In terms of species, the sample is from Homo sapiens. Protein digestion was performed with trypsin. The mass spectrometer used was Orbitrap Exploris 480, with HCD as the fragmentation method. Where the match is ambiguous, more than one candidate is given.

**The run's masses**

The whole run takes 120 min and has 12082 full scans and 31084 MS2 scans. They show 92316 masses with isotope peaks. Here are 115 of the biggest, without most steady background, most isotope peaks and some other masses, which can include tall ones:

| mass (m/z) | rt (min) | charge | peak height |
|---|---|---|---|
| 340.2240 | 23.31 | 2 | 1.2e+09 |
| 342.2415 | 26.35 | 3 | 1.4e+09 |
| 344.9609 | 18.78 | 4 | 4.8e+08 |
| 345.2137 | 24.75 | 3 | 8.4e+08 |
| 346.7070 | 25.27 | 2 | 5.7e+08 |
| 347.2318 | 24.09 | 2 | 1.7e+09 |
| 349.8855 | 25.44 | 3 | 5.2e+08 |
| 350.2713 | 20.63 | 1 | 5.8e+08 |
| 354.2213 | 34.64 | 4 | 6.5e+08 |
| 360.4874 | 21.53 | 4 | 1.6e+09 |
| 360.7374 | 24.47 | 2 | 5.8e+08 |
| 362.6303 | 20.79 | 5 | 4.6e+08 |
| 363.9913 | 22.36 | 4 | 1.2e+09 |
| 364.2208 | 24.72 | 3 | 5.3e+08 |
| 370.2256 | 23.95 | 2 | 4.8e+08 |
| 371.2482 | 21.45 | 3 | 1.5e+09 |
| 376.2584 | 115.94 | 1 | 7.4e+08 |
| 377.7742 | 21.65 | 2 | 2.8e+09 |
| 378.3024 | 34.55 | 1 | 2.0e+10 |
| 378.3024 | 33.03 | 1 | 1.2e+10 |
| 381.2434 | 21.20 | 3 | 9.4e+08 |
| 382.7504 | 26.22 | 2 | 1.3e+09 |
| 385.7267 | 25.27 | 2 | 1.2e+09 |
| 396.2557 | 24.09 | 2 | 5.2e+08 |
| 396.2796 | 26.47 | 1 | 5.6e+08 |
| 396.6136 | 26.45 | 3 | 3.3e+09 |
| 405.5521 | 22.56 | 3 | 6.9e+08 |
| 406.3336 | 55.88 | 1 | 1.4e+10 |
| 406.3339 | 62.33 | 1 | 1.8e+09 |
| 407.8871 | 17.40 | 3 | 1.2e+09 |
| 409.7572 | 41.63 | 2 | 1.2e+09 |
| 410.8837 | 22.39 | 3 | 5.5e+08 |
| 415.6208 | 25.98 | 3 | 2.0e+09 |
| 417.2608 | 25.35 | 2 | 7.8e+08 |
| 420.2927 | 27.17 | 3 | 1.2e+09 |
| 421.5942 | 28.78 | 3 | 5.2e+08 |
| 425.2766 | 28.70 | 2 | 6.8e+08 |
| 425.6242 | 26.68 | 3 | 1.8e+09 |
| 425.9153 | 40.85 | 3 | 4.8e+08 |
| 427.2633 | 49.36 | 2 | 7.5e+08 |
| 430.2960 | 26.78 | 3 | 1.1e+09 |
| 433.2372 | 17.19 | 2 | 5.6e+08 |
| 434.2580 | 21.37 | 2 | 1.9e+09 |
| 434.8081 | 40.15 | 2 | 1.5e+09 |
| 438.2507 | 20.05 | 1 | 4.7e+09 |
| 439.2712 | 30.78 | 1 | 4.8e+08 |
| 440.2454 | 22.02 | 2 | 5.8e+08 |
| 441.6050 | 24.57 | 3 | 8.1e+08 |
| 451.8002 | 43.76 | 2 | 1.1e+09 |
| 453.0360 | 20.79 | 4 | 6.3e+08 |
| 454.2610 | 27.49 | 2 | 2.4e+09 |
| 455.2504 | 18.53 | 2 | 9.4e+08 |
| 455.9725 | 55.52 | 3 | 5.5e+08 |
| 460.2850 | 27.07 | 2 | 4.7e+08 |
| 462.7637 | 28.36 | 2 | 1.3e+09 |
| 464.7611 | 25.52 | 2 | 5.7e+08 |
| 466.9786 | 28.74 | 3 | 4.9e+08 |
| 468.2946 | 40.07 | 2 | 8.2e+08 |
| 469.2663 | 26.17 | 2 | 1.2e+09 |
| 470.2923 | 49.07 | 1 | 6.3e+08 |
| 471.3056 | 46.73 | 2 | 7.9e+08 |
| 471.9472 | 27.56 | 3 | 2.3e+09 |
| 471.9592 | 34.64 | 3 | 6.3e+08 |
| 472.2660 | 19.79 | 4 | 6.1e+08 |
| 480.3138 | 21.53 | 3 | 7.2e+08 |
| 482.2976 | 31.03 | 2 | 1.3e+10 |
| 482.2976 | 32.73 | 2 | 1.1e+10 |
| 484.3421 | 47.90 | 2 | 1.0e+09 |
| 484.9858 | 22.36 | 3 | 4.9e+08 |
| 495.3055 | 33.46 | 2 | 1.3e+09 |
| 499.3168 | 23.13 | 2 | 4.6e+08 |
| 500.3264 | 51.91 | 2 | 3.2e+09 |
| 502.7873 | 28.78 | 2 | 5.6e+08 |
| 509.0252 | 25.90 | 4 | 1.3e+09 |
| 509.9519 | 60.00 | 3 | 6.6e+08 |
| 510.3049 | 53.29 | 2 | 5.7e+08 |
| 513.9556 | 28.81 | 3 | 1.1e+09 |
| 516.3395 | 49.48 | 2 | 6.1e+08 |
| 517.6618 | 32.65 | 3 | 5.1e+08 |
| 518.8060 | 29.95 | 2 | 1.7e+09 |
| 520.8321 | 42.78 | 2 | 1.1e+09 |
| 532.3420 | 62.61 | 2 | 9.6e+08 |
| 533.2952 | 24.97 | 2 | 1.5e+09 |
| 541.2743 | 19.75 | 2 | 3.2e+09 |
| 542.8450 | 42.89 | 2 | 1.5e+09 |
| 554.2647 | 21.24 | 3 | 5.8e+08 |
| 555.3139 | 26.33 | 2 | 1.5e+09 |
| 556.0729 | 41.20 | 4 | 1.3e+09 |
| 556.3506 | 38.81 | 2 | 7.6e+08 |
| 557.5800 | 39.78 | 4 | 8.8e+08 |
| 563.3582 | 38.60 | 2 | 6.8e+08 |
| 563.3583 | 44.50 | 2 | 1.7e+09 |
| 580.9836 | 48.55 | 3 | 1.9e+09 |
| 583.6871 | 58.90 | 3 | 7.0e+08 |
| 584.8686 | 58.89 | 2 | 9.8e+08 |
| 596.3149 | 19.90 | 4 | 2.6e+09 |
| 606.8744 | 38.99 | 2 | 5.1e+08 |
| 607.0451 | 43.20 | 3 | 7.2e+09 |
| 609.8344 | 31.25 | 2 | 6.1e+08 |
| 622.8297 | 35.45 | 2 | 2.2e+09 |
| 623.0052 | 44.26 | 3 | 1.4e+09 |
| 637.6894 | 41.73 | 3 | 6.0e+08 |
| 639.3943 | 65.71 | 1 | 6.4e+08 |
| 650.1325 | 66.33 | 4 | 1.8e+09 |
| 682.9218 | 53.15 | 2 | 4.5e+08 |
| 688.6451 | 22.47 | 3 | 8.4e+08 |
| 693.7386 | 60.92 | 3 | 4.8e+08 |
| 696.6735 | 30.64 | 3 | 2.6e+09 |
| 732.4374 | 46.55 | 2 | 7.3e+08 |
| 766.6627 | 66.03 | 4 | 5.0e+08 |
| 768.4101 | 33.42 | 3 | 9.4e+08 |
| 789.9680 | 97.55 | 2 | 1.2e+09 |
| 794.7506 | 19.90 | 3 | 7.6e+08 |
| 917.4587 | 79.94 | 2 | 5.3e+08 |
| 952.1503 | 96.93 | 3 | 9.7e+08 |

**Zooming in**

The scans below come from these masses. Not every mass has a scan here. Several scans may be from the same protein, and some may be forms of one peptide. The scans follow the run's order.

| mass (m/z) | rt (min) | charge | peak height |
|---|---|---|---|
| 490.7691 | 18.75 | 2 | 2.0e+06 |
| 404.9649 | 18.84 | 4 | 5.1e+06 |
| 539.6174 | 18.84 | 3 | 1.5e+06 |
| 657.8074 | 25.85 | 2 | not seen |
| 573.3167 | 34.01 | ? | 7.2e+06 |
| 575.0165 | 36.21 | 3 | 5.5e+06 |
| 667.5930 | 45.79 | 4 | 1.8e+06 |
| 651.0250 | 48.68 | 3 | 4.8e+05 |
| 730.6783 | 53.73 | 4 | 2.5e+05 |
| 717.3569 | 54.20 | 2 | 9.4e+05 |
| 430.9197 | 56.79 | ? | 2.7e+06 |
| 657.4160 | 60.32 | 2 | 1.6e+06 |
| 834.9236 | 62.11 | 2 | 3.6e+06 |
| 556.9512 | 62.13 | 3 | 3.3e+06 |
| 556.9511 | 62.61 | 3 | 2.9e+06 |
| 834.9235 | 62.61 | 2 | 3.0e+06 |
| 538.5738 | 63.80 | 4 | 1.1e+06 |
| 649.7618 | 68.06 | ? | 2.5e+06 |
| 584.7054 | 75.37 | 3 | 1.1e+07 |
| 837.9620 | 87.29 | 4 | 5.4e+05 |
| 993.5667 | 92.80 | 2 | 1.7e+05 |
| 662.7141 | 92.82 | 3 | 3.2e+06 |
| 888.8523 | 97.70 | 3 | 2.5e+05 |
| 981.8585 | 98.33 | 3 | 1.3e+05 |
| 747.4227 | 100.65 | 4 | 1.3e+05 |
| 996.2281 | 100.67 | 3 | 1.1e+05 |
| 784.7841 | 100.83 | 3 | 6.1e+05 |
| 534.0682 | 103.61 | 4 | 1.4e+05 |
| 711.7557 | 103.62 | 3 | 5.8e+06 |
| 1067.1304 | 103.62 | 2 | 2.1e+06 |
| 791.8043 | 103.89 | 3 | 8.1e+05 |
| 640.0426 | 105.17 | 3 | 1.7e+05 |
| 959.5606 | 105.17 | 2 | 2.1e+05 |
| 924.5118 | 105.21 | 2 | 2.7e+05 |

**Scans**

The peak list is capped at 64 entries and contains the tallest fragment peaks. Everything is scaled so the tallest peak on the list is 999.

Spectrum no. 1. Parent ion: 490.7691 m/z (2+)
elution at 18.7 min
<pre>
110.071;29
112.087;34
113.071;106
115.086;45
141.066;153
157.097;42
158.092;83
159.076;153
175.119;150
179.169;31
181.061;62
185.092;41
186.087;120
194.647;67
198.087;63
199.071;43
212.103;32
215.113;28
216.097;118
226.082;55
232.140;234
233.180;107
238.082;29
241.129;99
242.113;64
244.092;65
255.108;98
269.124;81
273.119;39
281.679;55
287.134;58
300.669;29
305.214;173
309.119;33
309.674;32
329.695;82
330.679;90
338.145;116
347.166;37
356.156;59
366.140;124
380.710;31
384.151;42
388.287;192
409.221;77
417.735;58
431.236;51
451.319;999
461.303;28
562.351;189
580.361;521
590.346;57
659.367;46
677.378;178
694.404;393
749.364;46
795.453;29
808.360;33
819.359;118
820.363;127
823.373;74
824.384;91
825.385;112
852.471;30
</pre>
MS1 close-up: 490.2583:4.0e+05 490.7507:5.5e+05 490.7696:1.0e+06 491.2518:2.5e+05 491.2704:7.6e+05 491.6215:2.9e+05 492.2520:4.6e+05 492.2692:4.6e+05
Candidate: GAGTNEK[TMTpro], probability 98%
Ion assignments: GT-H2O internal (141.066), a3 (158.092), GT internal (159.076), b3 (186.087), TN-H2O internal (198.087), TN internal (216.097), NE-H2O internal (226.082), NE internal (244.092), GTN-H2O internal (255.108), b4-H2O (269.124), GTN internal (273.119), b4 (287.134), tag ion (305.214), b5-NH3 (384.151), y5-H2O(2+) (417.735), y1 (451.319), y2-H2O (562.351), y2 (580.361), y3-NH3 (677.378), y3 (694.404), y4 (795.453), y5 (852.471)

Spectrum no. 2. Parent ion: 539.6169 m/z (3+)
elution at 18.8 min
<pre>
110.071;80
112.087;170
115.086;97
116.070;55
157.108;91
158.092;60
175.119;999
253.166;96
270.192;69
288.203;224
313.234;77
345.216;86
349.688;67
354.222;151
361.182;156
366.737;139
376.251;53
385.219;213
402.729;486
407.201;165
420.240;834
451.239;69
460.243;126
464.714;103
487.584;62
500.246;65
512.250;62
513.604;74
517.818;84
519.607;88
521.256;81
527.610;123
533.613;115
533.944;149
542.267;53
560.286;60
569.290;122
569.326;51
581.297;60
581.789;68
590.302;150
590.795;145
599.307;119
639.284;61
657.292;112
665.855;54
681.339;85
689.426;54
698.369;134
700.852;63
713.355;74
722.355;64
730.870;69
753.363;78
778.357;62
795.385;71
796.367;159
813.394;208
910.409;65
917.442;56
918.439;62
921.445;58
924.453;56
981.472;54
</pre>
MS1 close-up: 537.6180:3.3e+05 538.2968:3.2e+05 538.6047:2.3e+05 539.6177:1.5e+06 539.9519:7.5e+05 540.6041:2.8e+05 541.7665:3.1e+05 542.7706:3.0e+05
Candidate: [TMTpro]-DLRN[Deamidated]DEHTRR, probability 99%
Ion assignments: immonium H (110.071), immonium R-NH3 (112.087), y1-H2O (157.108), y1-NH3 (158.092), y1 (175.119), LR internal (270.192), b3(2+) (345.216), y5(2+) (349.688), LRN[Deamidated] internal (385.219), b4(2+) (402.729), y6(2+) (407.201), b1 (420.240), b5-H2O(2+) (451.239), b5(2+) (460.243), y7(2+) (464.714), LRN[Deamidated]D internal (500.246), precursor-H2O(3+) (533.613), precursor-NH3(3+) (533.944), y4 (569.326), y9-H2O(2+) (590.302), y9-NH3(2+) (590.795), y9(2+) (599.307), y5-NH3 (681.339), b3 (689.426), y5 (698.369), b9-NH3(2+) (713.355), y6-H2O (795.385), y6-NH3 (796.367), y6 (813.394), y7-H2O (910.409)

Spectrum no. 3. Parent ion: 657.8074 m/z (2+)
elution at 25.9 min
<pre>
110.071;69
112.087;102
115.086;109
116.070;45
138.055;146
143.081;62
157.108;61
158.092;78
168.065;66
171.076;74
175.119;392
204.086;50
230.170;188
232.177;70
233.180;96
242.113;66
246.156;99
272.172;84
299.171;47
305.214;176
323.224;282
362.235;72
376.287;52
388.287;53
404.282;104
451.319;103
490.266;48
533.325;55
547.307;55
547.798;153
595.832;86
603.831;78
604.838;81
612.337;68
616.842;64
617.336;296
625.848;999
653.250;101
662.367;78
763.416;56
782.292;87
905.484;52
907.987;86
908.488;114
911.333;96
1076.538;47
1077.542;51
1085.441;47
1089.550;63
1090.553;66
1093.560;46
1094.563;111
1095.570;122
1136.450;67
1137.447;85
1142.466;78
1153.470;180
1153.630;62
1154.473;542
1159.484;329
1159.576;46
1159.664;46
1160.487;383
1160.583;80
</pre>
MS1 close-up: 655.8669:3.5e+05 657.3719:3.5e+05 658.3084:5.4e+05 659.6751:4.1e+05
Candidate: [TMTpro]-VEETC[Carbamidomethyl]GC[Carbamidomethyl]R, probability 90%
Ion assignments: immonium R-NH3 (112.087), y1-H2O (157.108), y1-NH3 (158.092), y1 (175.119), tag ion (305.214), a1 (376.287), b1 (404.282), b2 (533.325), y5 (653.250), b3 (662.367), b4 (763.416), y6 (782.292), y7 (911.333)

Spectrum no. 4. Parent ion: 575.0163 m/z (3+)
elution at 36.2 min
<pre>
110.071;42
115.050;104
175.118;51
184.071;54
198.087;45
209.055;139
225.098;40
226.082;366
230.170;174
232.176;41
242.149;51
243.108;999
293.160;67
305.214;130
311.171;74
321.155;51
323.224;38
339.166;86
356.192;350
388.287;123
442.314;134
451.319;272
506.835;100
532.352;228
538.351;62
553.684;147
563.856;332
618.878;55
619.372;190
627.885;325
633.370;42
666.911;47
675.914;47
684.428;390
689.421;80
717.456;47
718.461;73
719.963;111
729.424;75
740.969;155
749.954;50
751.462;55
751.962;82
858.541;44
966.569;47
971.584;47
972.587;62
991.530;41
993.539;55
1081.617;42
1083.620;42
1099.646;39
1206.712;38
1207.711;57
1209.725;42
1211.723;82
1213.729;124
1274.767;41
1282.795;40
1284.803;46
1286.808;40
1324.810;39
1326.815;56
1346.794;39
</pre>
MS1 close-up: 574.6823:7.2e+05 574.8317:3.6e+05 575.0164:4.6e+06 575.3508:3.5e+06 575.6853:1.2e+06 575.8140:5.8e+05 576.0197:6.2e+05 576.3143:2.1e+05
Candidate: NQILQNEK[TMTpro]K[TMTpro], probability 99%
Ion assignments: b2-H2O (225.098), b2-NH3 (226.082), QI internal (242.149), b2 (243.108), tag ion (305.214), b3-NH3 (339.166), b3 (356.192), y2(2+) (442.314), y1 (451.319), y3(2+) (506.835), y4(2+) (563.856), y5-H2O(2+) (618.878), y5-NH3(2+) (619.372), y5(2+) (627.885), y6-NH3(2+) (675.914), y6(2+) (684.428), y7(2+) (740.969)

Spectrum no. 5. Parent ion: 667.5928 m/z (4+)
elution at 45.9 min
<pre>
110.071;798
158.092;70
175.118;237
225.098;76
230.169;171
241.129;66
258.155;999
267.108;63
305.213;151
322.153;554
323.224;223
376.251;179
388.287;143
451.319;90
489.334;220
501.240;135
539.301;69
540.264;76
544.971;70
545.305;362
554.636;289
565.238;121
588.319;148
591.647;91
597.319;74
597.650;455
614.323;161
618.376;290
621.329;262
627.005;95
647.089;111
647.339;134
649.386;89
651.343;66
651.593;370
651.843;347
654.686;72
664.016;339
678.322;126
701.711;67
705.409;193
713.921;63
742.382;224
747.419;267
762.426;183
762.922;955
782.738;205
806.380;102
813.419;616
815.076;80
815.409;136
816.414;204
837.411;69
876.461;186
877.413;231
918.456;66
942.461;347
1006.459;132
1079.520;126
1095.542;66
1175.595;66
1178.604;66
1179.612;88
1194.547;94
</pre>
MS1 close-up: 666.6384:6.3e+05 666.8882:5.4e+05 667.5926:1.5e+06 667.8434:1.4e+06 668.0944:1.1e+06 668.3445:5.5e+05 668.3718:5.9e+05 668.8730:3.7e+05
Candidate: [TMTpro]-ALEEETK[TMTpro]N[Deamidated]HEAQIQDM[Oxidation]R, probability 98%
Ion assignments: immonium H (110.071), y1-NH3 (158.092), y1 (175.118), y2-CH4SO (258.155), HE internal (267.108), tag ion (305.213), y2 (322.153), b1 (376.251), b2 (489.334), y4-CH4SO (501.240), b9(3+) (554.636), y4 (565.238), b10(3+) (597.650), y5-CH4SO (614.323), b3 (618.376), b11(3+) (621.329), TK[TMTpro]N[Deamidated] internal (649.386), precursor-CH4SO(4+) (651.593), precursor-CH4SO(4+) iso1 (651.843), b12(3+) (664.016), y5 (678.322), b13(3+) (701.711), b7(2+) (705.409), y6-CH4SO (742.382), b4 (747.419), b8(2+) (762.922), b15(3+) (782.738), y6 (806.380), y7-CH4SO (813.419), y11-NH3(2+) (837.411), b5 (876.461), y7 (877.413), y8-CH4SO (942.461), y8 (1006.459), y9-CH4SO (1079.520), y10-CH4SO (1194.547)

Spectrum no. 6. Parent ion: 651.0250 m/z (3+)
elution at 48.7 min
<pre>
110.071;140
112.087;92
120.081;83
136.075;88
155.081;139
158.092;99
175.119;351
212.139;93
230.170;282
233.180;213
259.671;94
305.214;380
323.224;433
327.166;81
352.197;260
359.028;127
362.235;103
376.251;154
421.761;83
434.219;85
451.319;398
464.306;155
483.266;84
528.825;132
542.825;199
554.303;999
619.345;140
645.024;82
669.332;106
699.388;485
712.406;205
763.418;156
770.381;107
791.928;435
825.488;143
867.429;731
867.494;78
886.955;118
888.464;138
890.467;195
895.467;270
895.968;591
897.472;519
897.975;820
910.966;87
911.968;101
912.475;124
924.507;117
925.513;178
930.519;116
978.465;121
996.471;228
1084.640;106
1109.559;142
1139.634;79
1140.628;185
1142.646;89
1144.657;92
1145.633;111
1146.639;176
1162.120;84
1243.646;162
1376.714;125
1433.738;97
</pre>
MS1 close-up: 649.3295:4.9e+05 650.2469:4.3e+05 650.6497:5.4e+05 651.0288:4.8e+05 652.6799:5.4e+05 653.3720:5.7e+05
Candidate: [TMTpro]-GRGPGLLEPTDAGGPPR, probability 99%
Ion assignments: immonium R-NH3 (112.087), GP internal (155.081), y1-NH3 (158.092), y1 (175.119), b2(2+) (259.671), tag ion (305.214), y3-NH3 (352.197), b1 (362.235), b6(2+) (421.761), y9(2+) (434.219), y5 (483.266), b8(2+) (542.825), y6 (554.303), precursor-H2O(3+) (645.024), y7 (669.332), b11(2+) (699.388), b5-NH3 (712.406), b13(2+) (763.418), y8 (770.381), b14(2+) (791.928), b6-NH3 (825.488), y9 (867.429), y10-H2O (978.465), y10 (996.471), b8 (1084.640), y11 (1109.559), y14 (1376.714), y15 (1433.738)

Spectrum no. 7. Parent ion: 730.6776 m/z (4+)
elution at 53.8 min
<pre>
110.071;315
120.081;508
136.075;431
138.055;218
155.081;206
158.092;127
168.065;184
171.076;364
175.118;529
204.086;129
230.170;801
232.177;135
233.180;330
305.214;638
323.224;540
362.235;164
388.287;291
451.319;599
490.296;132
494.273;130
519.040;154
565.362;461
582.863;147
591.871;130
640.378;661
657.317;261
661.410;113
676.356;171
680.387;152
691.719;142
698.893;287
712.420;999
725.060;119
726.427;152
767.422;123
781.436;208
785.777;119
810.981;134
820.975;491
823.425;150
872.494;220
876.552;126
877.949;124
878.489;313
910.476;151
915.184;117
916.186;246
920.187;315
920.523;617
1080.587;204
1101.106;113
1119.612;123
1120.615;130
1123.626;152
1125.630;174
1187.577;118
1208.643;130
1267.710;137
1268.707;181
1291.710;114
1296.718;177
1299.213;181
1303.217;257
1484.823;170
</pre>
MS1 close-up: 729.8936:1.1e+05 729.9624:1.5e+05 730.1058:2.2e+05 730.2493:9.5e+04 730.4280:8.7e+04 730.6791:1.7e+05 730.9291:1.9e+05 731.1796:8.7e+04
Candidate: [TMTpro]-ANLEK[TMTpro]N[Deamidated]K[TMTpro]QGLETDNK[TMTpro], probability 99%
Ion assignments: tag ion (305.214), y1 (451.319), b2 (490.296), y2 (565.362), b5(2+) (582.863), b6(2+) (640.378), y3 (680.387), precursor-NH3(4+) (726.427), y4 (781.436), b13(3+) (785.777), y9(2+) (820.975), y10(2+) (878.489), y5 (910.476), y7 (1080.587), y8 (1208.643)

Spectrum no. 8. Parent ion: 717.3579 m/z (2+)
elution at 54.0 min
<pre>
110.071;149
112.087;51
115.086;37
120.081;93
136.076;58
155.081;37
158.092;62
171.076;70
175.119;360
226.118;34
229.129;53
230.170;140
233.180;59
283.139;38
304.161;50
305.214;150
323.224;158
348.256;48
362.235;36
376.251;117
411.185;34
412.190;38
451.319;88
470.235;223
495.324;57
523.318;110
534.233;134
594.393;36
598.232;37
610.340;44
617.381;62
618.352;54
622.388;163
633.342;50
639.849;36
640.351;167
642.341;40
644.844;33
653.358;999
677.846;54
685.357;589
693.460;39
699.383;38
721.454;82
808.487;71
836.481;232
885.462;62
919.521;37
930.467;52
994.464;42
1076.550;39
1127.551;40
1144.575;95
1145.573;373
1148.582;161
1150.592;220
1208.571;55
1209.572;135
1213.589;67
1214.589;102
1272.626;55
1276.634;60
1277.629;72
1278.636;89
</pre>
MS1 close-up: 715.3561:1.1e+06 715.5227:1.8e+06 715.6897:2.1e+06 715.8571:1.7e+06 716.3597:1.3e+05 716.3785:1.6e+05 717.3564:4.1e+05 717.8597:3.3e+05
Candidate: [TMTpro]-AFVVDM[Oxidation]M[Oxidation]ER, probability 99%
Ion assignments: immonium R-NH3 (112.087), immonium F (120.081), y1-NH3 (158.092), y1 (175.119), y2 (304.161), tag ion (305.214), a1 (348.256), b1 (376.251), a2 (495.324), b2 (523.318), y4-CH4SO (534.233), a3 (594.393), y4 (598.232), b3 (622.388), precursor-CH4SO(2+) (685.357), a4 (693.460), b4 (721.454), a5 (808.487), b5 (836.481), b6-CH4SO (919.521), y8-CH4SO (994.464)

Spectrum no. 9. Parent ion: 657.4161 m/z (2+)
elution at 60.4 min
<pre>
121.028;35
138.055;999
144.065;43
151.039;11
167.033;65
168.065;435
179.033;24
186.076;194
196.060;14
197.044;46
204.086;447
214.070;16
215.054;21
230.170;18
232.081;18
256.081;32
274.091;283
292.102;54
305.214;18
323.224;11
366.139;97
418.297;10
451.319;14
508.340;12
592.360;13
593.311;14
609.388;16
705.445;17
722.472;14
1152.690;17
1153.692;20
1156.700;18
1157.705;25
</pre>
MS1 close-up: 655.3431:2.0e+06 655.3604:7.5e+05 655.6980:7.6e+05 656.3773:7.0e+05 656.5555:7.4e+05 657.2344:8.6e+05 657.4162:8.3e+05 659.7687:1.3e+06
Candidate: [TMTpro]-SSILTGK[TMTpro], probability 85%
Ion assignments: tag ion (305.214), y1 (451.319), y2 (508.340), b3 (592.360), y3 (609.388), b4 (705.445), y4 (722.472)

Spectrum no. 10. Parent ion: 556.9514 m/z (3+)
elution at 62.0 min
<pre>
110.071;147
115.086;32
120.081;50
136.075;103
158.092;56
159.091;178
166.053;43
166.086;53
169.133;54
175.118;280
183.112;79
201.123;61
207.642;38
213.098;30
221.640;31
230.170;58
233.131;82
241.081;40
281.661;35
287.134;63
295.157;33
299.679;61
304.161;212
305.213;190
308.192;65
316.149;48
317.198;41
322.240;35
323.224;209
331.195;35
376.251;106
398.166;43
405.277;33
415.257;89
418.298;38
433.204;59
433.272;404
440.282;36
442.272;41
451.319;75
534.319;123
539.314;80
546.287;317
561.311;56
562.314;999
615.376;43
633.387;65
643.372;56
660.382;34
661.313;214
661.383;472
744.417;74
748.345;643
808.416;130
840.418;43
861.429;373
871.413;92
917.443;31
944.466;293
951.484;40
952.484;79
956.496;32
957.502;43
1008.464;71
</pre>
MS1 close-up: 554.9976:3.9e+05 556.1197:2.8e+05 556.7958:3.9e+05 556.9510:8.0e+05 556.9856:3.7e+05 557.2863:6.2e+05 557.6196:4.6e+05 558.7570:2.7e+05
Candidate: [TMTpro]-QEVM[Oxidation]ISDLEER, probability 99%
Ion assignments: y1-NH3 (158.092), y1 (175.118), IS-H2O internal (183.112), IS internal (201.123), y2-NH3 (287.134), y2 (304.161), tag ion (305.213), ISD internal (316.149), a1 (405.277), y3 (433.204), b1 (433.272), a2 (534.319), y4 (546.287), b2 (562.314), a3 (633.387), b3-H2O (643.372), y5 (661.313), b3 (661.383), b4-CH4SO (744.417), y6 (748.345), b4 (808.416), y7 (861.429), y8-CH4SO (944.466), y8 (1008.464)

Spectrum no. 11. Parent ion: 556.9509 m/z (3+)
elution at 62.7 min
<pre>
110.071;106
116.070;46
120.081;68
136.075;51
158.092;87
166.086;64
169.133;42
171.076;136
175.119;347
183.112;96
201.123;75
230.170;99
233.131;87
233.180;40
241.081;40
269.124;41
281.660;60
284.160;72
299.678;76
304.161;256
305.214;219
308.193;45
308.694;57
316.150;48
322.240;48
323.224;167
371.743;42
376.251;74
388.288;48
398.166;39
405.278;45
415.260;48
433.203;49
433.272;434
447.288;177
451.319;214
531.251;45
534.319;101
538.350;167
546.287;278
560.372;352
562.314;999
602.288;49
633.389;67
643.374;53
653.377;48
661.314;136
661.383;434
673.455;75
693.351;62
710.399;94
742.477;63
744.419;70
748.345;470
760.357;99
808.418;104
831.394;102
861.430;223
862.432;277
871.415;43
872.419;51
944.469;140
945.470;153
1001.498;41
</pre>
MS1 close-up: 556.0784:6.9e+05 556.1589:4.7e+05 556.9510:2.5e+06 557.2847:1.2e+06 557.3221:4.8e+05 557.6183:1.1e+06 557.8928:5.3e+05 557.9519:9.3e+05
The same precursor as scan 10. Shared peaks include that scan's b4, y1, y2, y3, y4, y5, y6 and y7.
Candidate: [TMTpro]-QEVM[Oxidation]ISDLEER, probability 99%
Ion assignments: y1-NH3 (158.092), y1 (175.119), IS-H2O internal (183.112), IS internal (201.123), y2 (304.161), tag ion (305.214), ISD internal (316.150), a1 (405.278), y3 (433.203), b1 (433.272), a2 (534.319), y4 (546.287), b2 (562.314), a3 (633.389), b3-H2O (643.374), y5 (661.314), b3 (661.383), b4-CH4SO (744.419), y6 (748.345), b4 (808.418), y7 (861.430), y8-CH4SO (944.469), y8-CH4SO iso1 (945.470)

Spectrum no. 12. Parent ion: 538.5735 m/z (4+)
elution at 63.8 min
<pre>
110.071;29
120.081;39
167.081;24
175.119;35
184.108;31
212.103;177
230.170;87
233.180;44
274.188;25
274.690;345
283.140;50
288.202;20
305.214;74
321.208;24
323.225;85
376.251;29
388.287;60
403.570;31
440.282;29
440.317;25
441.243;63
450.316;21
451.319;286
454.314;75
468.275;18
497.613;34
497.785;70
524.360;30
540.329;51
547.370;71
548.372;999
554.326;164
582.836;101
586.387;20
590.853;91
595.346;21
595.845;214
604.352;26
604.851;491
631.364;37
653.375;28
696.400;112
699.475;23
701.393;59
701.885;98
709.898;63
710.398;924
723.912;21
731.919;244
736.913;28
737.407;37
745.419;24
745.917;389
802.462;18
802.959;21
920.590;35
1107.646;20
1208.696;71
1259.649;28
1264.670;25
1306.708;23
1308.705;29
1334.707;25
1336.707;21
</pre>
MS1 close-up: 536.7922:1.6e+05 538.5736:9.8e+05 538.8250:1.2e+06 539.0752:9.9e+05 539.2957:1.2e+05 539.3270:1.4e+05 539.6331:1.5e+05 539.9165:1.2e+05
Candidate: [TMTpro]-QRYEILTPNAIPK[TMTpro], probability 99%
Ion assignments: PN-CO internal (184.108), PN internal (212.103), y2(2+) (274.690), PNA internal (283.140), tag ion (305.214), b4(2+) (441.243), y1 (451.319), b5(2+) (497.785), y2 (548.372), b6(2+) (554.326), b7-H2O(2+) (595.845), b7(2+) (604.851), b8(2+) (653.375), b9-H2O(2+) (701.393), b9-NH3(2+) (701.885), b9(2+) (710.398), b10-H2O(2+) (736.913), b10-NH3(2+) (737.407), b10(2+) (745.917), b11(2+) (802.462), b11(2+) iso1 (802.959), b6 (1107.646), b7 (1208.696)

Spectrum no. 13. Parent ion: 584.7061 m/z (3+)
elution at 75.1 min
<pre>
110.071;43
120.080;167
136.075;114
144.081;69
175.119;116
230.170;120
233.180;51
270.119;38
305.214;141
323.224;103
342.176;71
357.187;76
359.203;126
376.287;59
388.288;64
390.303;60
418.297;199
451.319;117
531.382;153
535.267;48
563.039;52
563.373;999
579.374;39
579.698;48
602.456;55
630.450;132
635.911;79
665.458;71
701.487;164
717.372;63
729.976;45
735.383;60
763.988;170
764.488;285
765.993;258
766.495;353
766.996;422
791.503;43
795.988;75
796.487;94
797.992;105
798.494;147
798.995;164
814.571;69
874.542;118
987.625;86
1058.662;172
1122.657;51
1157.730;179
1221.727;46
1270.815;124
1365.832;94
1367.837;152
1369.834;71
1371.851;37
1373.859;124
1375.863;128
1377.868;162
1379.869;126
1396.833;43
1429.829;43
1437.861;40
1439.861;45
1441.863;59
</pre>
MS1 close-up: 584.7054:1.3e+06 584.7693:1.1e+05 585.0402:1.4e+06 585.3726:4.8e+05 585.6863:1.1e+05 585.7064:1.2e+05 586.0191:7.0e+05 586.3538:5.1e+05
Candidate: [TMTpro]-LIVALM[Oxidation]K[TMTpro]PSR, probability 99%
Ion assignments: y1 (175.119), tag ion (305.214), y3-NH3 (342.176), y3 (359.203), a1 (390.303), b1 (418.297), b2 (531.382), precursor-CH4SO(3+) (563.373), a3 (602.456), b3 (630.450), b4 (701.487), y4 (791.503), b5 (814.571), y5-CH4SO (874.542), y6-CH4SO (987.625), y7-CH4SO (1058.662), y7 (1122.657), y8-CH4SO (1157.730), y8 (1221.727), y9-CH4SO (1270.815)

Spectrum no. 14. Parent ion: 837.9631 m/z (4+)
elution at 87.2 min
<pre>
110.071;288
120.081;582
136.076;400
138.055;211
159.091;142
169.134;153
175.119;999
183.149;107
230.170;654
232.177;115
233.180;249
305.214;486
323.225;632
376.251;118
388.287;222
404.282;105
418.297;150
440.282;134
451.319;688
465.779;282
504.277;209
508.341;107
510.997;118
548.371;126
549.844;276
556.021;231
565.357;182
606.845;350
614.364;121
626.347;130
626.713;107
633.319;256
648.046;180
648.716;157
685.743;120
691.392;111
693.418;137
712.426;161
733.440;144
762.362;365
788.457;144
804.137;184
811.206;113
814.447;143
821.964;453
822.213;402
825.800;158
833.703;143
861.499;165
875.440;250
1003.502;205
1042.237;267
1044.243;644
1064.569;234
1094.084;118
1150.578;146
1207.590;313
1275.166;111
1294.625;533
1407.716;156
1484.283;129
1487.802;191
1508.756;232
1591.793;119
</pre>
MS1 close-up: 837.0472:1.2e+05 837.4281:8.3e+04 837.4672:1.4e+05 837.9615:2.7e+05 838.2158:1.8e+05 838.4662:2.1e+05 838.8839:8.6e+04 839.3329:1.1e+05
Candidate: [TMTpro]-K[TMTpro]VFDK[TMTpro]YM[Oxidation]TISGFQIEETIDR, probability 99%
Ion assignments: immonium F (120.081), immonium Y (136.076), y1 (175.119), tag ion (305.214), y4 (504.277), b5(3+) (510.997), b4(2+) (549.844), b6(3+) (565.357), b7(3+) (614.364), y5 (633.319), b8(3+) (648.046), b9(3+) (685.743), y6 (762.362), precursor-CH4SO(4+) (821.964), precursor-CH4SO(4+) iso1 (822.213), precursor-NH3(4+) (833.703), y7 (875.440), y8 (1003.502), y9 (1150.578), y10 (1207.590), y11 (1294.625), y12 (1407.716), y13 (1508.756), y14-CH4SO (1591.793)

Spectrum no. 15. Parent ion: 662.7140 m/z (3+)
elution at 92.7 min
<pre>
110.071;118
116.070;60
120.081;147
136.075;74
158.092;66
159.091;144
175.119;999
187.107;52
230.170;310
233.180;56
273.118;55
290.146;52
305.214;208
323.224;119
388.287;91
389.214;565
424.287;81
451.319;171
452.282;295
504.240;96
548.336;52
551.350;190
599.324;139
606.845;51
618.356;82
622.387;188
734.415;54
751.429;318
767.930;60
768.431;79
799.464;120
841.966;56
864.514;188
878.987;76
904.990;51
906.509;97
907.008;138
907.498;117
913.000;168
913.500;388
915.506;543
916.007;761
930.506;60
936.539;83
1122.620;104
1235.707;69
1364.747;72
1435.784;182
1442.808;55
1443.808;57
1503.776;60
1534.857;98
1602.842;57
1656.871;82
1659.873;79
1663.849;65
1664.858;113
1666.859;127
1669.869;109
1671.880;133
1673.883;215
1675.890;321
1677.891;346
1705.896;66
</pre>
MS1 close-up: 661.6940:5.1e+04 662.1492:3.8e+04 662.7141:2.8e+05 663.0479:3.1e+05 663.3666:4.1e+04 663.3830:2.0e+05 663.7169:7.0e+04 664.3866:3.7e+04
Candidate: [TMTpro]-FVAELWK[TMTpro]DVDR, probability 99%
Ion assignments: immonium F (120.081), y1-NH3 (158.092), immonium W (159.091), y1 (175.119), y2-NH3 (273.118), y2 (290.146), tag ion (305.214), y3 (389.214), a1 (424.287), b1 (452.282), y4 (504.240), K[TMTpro]D internal (548.336), b2 (551.350), y7(2+) (618.356), b3 (622.387), WK[TMTpro]D internal (734.415), b4 (751.429), y10(2+) (767.930), y10(2+) iso1 (768.431), b8(2+) (799.464), b5 (864.514), b10(2+) (906.509), b10(2+) iso1 (907.008), y5 (936.539), y6 (1122.620), y7 (1235.707), y8 (1364.747), y9 (1435.784), y10 (1534.857)

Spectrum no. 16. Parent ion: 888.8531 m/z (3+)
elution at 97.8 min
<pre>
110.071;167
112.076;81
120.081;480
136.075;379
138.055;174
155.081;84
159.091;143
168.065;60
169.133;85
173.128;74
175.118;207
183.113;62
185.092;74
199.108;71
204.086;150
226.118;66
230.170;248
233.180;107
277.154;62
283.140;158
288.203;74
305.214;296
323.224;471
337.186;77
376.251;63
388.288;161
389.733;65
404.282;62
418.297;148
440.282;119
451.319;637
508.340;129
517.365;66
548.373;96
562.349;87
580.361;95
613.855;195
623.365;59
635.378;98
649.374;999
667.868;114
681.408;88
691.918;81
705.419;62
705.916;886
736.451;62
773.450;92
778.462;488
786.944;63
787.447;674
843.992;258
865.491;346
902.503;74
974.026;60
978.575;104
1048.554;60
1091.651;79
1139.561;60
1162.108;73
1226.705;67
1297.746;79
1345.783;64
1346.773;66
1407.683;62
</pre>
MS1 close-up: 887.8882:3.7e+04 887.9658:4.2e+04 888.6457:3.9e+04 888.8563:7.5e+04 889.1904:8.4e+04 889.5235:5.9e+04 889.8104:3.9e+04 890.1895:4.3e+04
Candidate: [TMTpro]-REPIPSLEAIYLLSPTEK[TMTpro], probability 99%
Ion assignments: immonium Y (136.075), PS internal (185.092), PT internal (199.108), IY internal (277.154), tag ion (305.214), y4(2+) (389.733), y1 (451.319), y2-H2O (562.349), y2 (580.361), b8(2+) (613.855), b9(2+) (649.374), y3 (681.408), b10(2+) (705.916), y4 (778.462), b11(2+) (787.447), b12(2+) (843.992), y5 (865.491), y6 (978.575), y7 (1091.651), b8 (1226.705), b9 (1297.746)

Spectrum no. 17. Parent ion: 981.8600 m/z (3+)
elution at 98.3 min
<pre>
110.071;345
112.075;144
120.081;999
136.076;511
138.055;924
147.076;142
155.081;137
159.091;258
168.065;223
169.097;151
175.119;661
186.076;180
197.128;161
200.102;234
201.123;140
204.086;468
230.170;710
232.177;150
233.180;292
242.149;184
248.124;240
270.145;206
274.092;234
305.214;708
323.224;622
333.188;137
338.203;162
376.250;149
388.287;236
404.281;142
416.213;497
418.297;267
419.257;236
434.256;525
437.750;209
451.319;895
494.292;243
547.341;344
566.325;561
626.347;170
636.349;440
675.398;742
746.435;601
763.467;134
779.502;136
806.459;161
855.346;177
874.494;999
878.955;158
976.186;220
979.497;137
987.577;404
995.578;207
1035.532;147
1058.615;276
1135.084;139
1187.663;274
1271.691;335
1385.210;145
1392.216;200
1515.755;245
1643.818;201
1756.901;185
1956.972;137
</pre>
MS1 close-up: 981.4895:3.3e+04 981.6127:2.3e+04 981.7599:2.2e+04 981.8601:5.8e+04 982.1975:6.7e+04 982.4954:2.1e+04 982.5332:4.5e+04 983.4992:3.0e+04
Candidate: [TMTpro]-ELQAQIAELQEDFESE[Methyl]K[TMTpro]ASR, probability 80%
Ion assignments: immonium F (120.081), y1 (175.119), QA internal (200.102), LQ internal (242.149), tag ion (305.214), y3 (333.188), b1 (434.256), b2 (547.341), y8(2+) (636.349), b3 (675.398), b4 (746.435), b5 (874.494), y12(2+) (878.955), precursor-NH3(3+) (976.186), b6 (987.577), y6 (995.578), y15(2+) (1035.532), b7 (1058.615), y17(2+) (1135.084), b8 (1187.663), y8 (1271.691), y10 (1515.755), y11 (1643.818), y12 (1756.901), y14 (1956.972)

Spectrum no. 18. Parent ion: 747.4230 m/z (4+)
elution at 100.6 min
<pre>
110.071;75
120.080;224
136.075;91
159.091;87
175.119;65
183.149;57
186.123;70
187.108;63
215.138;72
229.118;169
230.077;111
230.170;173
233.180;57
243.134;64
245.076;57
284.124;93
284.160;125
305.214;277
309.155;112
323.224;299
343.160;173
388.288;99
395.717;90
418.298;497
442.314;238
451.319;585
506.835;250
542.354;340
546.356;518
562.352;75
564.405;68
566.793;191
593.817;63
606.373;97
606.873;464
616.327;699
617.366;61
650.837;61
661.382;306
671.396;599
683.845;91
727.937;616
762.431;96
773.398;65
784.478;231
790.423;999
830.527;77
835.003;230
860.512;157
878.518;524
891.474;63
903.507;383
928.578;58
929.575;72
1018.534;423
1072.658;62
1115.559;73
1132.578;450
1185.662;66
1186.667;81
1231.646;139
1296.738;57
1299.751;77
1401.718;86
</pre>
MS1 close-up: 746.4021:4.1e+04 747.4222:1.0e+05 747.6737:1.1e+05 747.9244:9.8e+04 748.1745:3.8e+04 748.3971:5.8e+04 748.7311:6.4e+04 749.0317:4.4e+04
Candidate: [TMTpro]-LQN[Deamidated]ELDNVSTLLEEAEK[TMTpro]K[TMTpro], probability 98%
Ion assignments: VS internal (187.108), TL internal (215.138), LD internal (229.118), DN internal (230.077), EL internal (243.134), N[Deamidated]E internal (245.076), tag ion (305.214), LDN internal (343.160), b1 (418.298), y2(2+) (442.314), y1 (451.319), y3(2+) (506.835), y4(2+) (542.354), b2 (546.356), EK[TMTpro] internal (562.352), y5(2+) (606.873), b3 (661.382), y6(2+) (671.396), y7(2+) (727.937), a4 (762.431), b4-NH3 (773.398), y8(2+) (784.478), b4 (790.423), y9(2+) (835.003), y10(2+) (878.518), b5 (903.507), b6 (1018.534), b7-NH3 (1115.559), b7 (1132.578), b8 (1231.646), b10-H2O (1401.718)

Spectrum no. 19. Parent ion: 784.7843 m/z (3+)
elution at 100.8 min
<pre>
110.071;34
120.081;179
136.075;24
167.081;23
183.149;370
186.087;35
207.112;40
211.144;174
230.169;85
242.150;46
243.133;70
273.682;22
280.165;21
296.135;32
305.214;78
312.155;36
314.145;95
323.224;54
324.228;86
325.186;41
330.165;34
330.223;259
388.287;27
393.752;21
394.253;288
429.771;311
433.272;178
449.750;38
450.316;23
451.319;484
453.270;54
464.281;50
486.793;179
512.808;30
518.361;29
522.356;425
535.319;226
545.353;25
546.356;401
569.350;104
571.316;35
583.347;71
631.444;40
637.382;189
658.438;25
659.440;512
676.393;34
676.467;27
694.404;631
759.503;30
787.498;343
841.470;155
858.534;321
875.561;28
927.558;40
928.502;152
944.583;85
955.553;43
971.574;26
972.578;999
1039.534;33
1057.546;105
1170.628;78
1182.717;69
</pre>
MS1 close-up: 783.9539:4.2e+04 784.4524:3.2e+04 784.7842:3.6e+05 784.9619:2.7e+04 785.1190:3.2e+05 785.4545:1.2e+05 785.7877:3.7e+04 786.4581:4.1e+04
Candidate: [TMTpro]-QLLQANPILESFGN[Deamidated]AK[TMTpro], probability 99%
Ion assignments: immonium F (120.081), PI-CO internal (183.149), AN internal (186.087), PI internal (211.144), LQ internal (242.150), LE internal (243.133), tag ion (305.214), LES-H2O internal (312.155), QAN internal (314.145), PIL internal (324.228), NPI internal (325.186), LES internal (330.165), b1 (433.272), y1 (451.319), PILE internal (453.270), a2 (518.361), y2 (522.356), b2 (546.356), a3 (631.444), y3 (637.382), b3 (659.440), y4-H2O (676.393), y4 (694.404), a4 (759.503), b4 (787.498), y5 (841.470), b5 (858.534), y6 (928.502), a6 (944.583), b6-NH3 (955.553), b6 (972.578), y7-H2O (1039.534), y7 (1057.546), y8 (1170.628), b8 (1182.717)

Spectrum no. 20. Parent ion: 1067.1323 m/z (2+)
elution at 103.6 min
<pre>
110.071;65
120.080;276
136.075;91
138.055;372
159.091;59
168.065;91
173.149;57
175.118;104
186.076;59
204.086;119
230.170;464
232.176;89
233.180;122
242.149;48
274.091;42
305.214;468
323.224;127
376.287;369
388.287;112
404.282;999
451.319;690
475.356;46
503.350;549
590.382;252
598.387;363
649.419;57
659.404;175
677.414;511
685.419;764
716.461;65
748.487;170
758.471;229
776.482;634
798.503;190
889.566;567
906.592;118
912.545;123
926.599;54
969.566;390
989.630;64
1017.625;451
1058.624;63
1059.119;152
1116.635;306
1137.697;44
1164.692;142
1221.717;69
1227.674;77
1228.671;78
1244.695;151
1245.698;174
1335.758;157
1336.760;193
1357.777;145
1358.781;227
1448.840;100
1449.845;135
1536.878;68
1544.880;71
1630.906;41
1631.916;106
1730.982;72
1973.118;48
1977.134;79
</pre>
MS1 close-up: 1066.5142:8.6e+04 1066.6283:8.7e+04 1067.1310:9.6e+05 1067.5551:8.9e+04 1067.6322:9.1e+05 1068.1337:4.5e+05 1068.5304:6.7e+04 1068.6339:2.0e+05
Candidate: [TMTpro]-VVSSVLQFGNISFK[TMTpro], probability 99%
Ion assignments: immonium F (120.080), LQ internal (242.149), tag ion (305.214), a1 (376.287), b1 (404.282), y1 (451.319), a2 (475.356), b2 (503.350), b3 (590.382), y2 (598.387), a4 (649.419), b4-H2O (659.404), b4 (677.414), y3 (685.419), a5 (748.487), b5-H2O (758.471), b5 (776.482), y4 (798.503), b6 (889.566), y5 (912.545), y6 (969.566), a7 (989.630), b7 (1017.625), precursor-NH3(2+) (1058.624), precursor-NH3(2+) iso1 (1059.119), y7 (1116.635), b8 (1164.692), b9 (1221.717), y8-NH3 (1227.674), y8-NH3 iso1 (1228.671), y8 (1244.695), y8 iso1 (1245.698), b10 (1335.758), b10 iso1 (1336.760), y9 (1357.777), y9 iso1 (1358.781), b11 (1448.840), b11 iso1 (1449.845), y12 (1630.906)

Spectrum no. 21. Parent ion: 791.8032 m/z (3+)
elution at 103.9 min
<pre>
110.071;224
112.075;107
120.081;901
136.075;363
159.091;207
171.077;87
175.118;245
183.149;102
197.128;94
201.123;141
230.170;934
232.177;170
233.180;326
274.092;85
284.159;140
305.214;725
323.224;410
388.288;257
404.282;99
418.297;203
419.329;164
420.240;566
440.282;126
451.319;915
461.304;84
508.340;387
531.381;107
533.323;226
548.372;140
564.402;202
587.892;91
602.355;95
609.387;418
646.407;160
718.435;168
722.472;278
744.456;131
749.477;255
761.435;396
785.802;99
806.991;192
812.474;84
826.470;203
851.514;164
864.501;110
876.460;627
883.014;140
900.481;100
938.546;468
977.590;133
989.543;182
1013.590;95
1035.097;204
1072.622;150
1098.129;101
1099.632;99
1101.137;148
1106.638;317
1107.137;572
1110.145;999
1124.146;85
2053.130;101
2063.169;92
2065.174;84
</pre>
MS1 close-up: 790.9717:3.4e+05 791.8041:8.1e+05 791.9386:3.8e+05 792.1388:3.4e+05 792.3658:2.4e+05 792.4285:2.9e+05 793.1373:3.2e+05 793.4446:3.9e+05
Candidate: unidentified

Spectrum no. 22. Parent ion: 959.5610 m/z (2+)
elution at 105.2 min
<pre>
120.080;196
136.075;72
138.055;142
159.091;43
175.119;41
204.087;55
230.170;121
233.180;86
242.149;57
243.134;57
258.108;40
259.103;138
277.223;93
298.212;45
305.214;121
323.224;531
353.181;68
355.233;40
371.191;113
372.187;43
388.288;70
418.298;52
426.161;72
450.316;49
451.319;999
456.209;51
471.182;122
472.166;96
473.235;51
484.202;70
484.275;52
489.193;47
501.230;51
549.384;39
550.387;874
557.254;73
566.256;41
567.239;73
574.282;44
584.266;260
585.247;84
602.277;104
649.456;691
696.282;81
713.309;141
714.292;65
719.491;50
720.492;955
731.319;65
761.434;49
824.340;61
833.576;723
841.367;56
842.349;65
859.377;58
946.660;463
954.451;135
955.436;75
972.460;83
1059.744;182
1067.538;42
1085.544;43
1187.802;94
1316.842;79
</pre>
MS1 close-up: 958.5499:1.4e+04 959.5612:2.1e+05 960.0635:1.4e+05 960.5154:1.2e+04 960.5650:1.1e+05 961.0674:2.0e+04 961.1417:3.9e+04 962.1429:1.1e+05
Candidate: ETSGNLEQLLLAVVK[TMTpro], probability 99%
Ion assignments: QL internal (242.149), LE internal (243.134), EQ internal (258.108), SGN internal (259.103), LLA internal (298.212), tag ion (305.214), LEQ-H2O internal (353.181), QLL internal (355.233), LEQ internal (371.191), SGNL internal (372.187), y1 (451.319), b5-H2O (471.182), b5-NH3 (472.166), LEQL internal (484.275), b5 (489.193), y2 (550.387), a6 (574.282), b6-H2O (584.266), b6-NH3 (585.247), b6 (602.277), y3 (649.456), b7-H2O (713.309), b7-NH3 (714.292), y4 (720.492), b7 (731.319), y5 (833.576), b8-H2O (841.367), b8-NH3 (842.349), b8 (859.377), y6 (946.660), b9-H2O (954.451), b9-NH3 (955.436), b9 (972.460), y7 (1059.744), b10-H2O (1067.538), b10 (1085.544), y8 (1187.802), y9 (1316.842)

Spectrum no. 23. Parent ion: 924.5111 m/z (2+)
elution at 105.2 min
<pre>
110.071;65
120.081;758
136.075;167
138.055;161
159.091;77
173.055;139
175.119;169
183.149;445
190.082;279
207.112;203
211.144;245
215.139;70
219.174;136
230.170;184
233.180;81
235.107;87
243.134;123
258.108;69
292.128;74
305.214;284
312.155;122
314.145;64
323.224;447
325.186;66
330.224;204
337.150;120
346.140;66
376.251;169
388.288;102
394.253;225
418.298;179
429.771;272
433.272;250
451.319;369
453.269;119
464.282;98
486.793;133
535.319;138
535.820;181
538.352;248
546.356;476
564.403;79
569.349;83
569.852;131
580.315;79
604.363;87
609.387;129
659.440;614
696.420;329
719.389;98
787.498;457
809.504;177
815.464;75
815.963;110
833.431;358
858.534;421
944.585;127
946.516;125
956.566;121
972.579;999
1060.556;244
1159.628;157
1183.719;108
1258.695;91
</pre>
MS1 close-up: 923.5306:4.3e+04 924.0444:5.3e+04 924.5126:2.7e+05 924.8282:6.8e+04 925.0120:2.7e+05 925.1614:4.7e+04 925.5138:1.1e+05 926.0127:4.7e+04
Against scan 19, this peptide measures about 504.32 Da lighter. Shared peaks include that scan's b1, b2, b3, b4, b5 and b6. Moved by the same mass: scan 19's y4 to 190.082 (y2 here), y5 to 337.150 (y3 here).
Candidate: [TMTpro]-QLLQANPILESFGN, probability 99%
Ion assignments: immonium F (120.081), y2-NH3 (173.055), y2 (190.082), SFG internal (292.128), tag ion (305.214), QAN internal (314.145), NPI internal (325.186), y3 (337.150), b1 (433.272), PILE internal (453.269), b2 (546.356), b3 (659.440), b4 (787.498), b5 (858.534), a6 (944.585), b6 (972.579)

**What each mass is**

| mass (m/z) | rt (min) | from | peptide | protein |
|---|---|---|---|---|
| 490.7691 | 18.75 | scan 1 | GAGTNEK[TMTpro] | ANXA5 |
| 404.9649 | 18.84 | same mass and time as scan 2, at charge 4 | [TMTpro]-DLRN[Deamidated]DEHTRR | RHOA |
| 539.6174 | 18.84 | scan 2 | [TMTpro]-DLRN[Deamidated]DEHTRR | RHOA |
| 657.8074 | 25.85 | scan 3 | [TMTpro]-VEETC[Carbamidomethyl]GC[Carbamidomethyl]R | VWF |
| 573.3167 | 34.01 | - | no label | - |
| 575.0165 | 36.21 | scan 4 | NQILQNEK[TMTpro]K[TMTpro] | MYH10 |
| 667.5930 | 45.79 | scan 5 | [TMTpro]-ALEEETK[TMTpro]N[Deamidated]HEAQIQDM[Oxidation]R | MYH10 |
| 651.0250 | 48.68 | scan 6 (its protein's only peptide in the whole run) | [TMTpro]-GRGPGLLEPTDAGGPPR | SCARF2 (rests on one peptide) |
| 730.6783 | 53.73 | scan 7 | [TMTpro]-ANLEK[TMTpro]N[Deamidated]K[TMTpro]QGLETDNK[TMTpro] | MYH10 |
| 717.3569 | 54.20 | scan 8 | [TMTpro]-AFVVDM[Oxidation]M[Oxidation]ER | VWF |
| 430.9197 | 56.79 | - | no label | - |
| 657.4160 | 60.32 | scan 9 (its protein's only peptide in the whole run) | [TMTpro]-SSILTGK[TMTpro] | SULF2 (rests on one peptide) |
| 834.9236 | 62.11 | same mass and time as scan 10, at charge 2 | [TMTpro]-QEVM[Oxidation]ISDLEER | MYH10 |
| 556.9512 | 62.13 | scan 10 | [TMTpro]-QEVM[Oxidation]ISDLEER | MYH10 |
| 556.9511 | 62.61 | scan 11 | [TMTpro]-QEVM[Oxidation]ISDLEER | MYH10 |
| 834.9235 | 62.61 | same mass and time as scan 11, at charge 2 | [TMTpro]-QEVM[Oxidation]ISDLEER | MYH10 |
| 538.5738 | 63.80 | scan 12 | [TMTpro]-QRYEILTPNAIPK[TMTpro] | MYH10 (or a close relative) |
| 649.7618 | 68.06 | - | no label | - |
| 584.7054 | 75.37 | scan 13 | [TMTpro]-LIVALM[Oxidation]K[TMTpro]PSR | ANXA5 |
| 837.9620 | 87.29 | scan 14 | [TMTpro]-K[TMTpro]VFDK[TMTpro]YM[Oxidation]TISGFQIEETIDR | ANXA5 |
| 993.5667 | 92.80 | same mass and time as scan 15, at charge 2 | [TMTpro]-FVAELWK[TMTpro]DVDR | MYH10 |
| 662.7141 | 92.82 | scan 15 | [TMTpro]-FVAELWK[TMTpro]DVDR | MYH10 |
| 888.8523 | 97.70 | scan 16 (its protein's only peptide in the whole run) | [TMTpro]-REPIPSLEAIYLLSPTEK[TMTpro] | STXBP2 (rests on one peptide) |
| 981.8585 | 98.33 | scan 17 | [TMTpro]-ELQAQIAELQEDFESE[Methyl]K[TMTpro]ASR (uncertain) | MYH10, if the peptide is right |
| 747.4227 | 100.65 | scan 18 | [TMTpro]-LQN[Deamidated]ELDNVSTLLEEAEK[TMTpro]K[TMTpro] | MYH10 |
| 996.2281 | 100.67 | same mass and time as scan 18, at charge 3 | [TMTpro]-LQN[Deamidated]ELDNVSTLLEEAEK[TMTpro]K[TMTpro] | MYH10 |
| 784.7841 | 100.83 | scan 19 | [TMTpro]-QLLQANPILESFGN[Deamidated]AK[TMTpro] | MYH10 |
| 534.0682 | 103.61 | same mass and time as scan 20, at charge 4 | [TMTpro]-VVSSVLQFGNISFK[TMTpro] | MYH10 |
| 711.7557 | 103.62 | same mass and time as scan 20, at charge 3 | [TMTpro]-VVSSVLQFGNISFK[TMTpro] | MYH10 |
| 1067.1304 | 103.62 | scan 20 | [TMTpro]-VVSSVLQFGNISFK[TMTpro] | MYH10 |
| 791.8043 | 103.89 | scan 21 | no label | - |
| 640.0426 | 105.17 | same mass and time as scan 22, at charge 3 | ETSGNLEQLLLAVVK[TMTpro] | ANXA5 |
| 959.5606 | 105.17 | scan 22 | ETSGNLEQLLLAVVK[TMTpro] | ANXA5 |
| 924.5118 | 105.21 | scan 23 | [TMTpro]-QLLQANPILESFGN | MYH10 |

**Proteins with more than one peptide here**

- Scans 1, 13, 14 and 22: 4 peptides of Annexin A5 (ANXA5, P08758). These scans cover residues 80-89, 102-108 and 208-242 of its 320 residues.
- Scans 3 and 8: 2 peptides of von Willebrand factor (VWF, P04275). These scans cover residues 1298-1306 and 1936-1943 of its 2813 residues.
- Scans 4, 5, 7, 10, 11, 12, 15, 18, 19, 20 and 23: 10 peptides of Myosin-10 (MYH10, P35580). These scans cover residues 217-232, 349-362, 614-624, 726-738, 938-946, 1032-1042, 1182-1198, 1220-1234 and 1285-1302 of its 1976 residues. 1 of the peptides could also come from a close relative. Scan 17 may belong here too.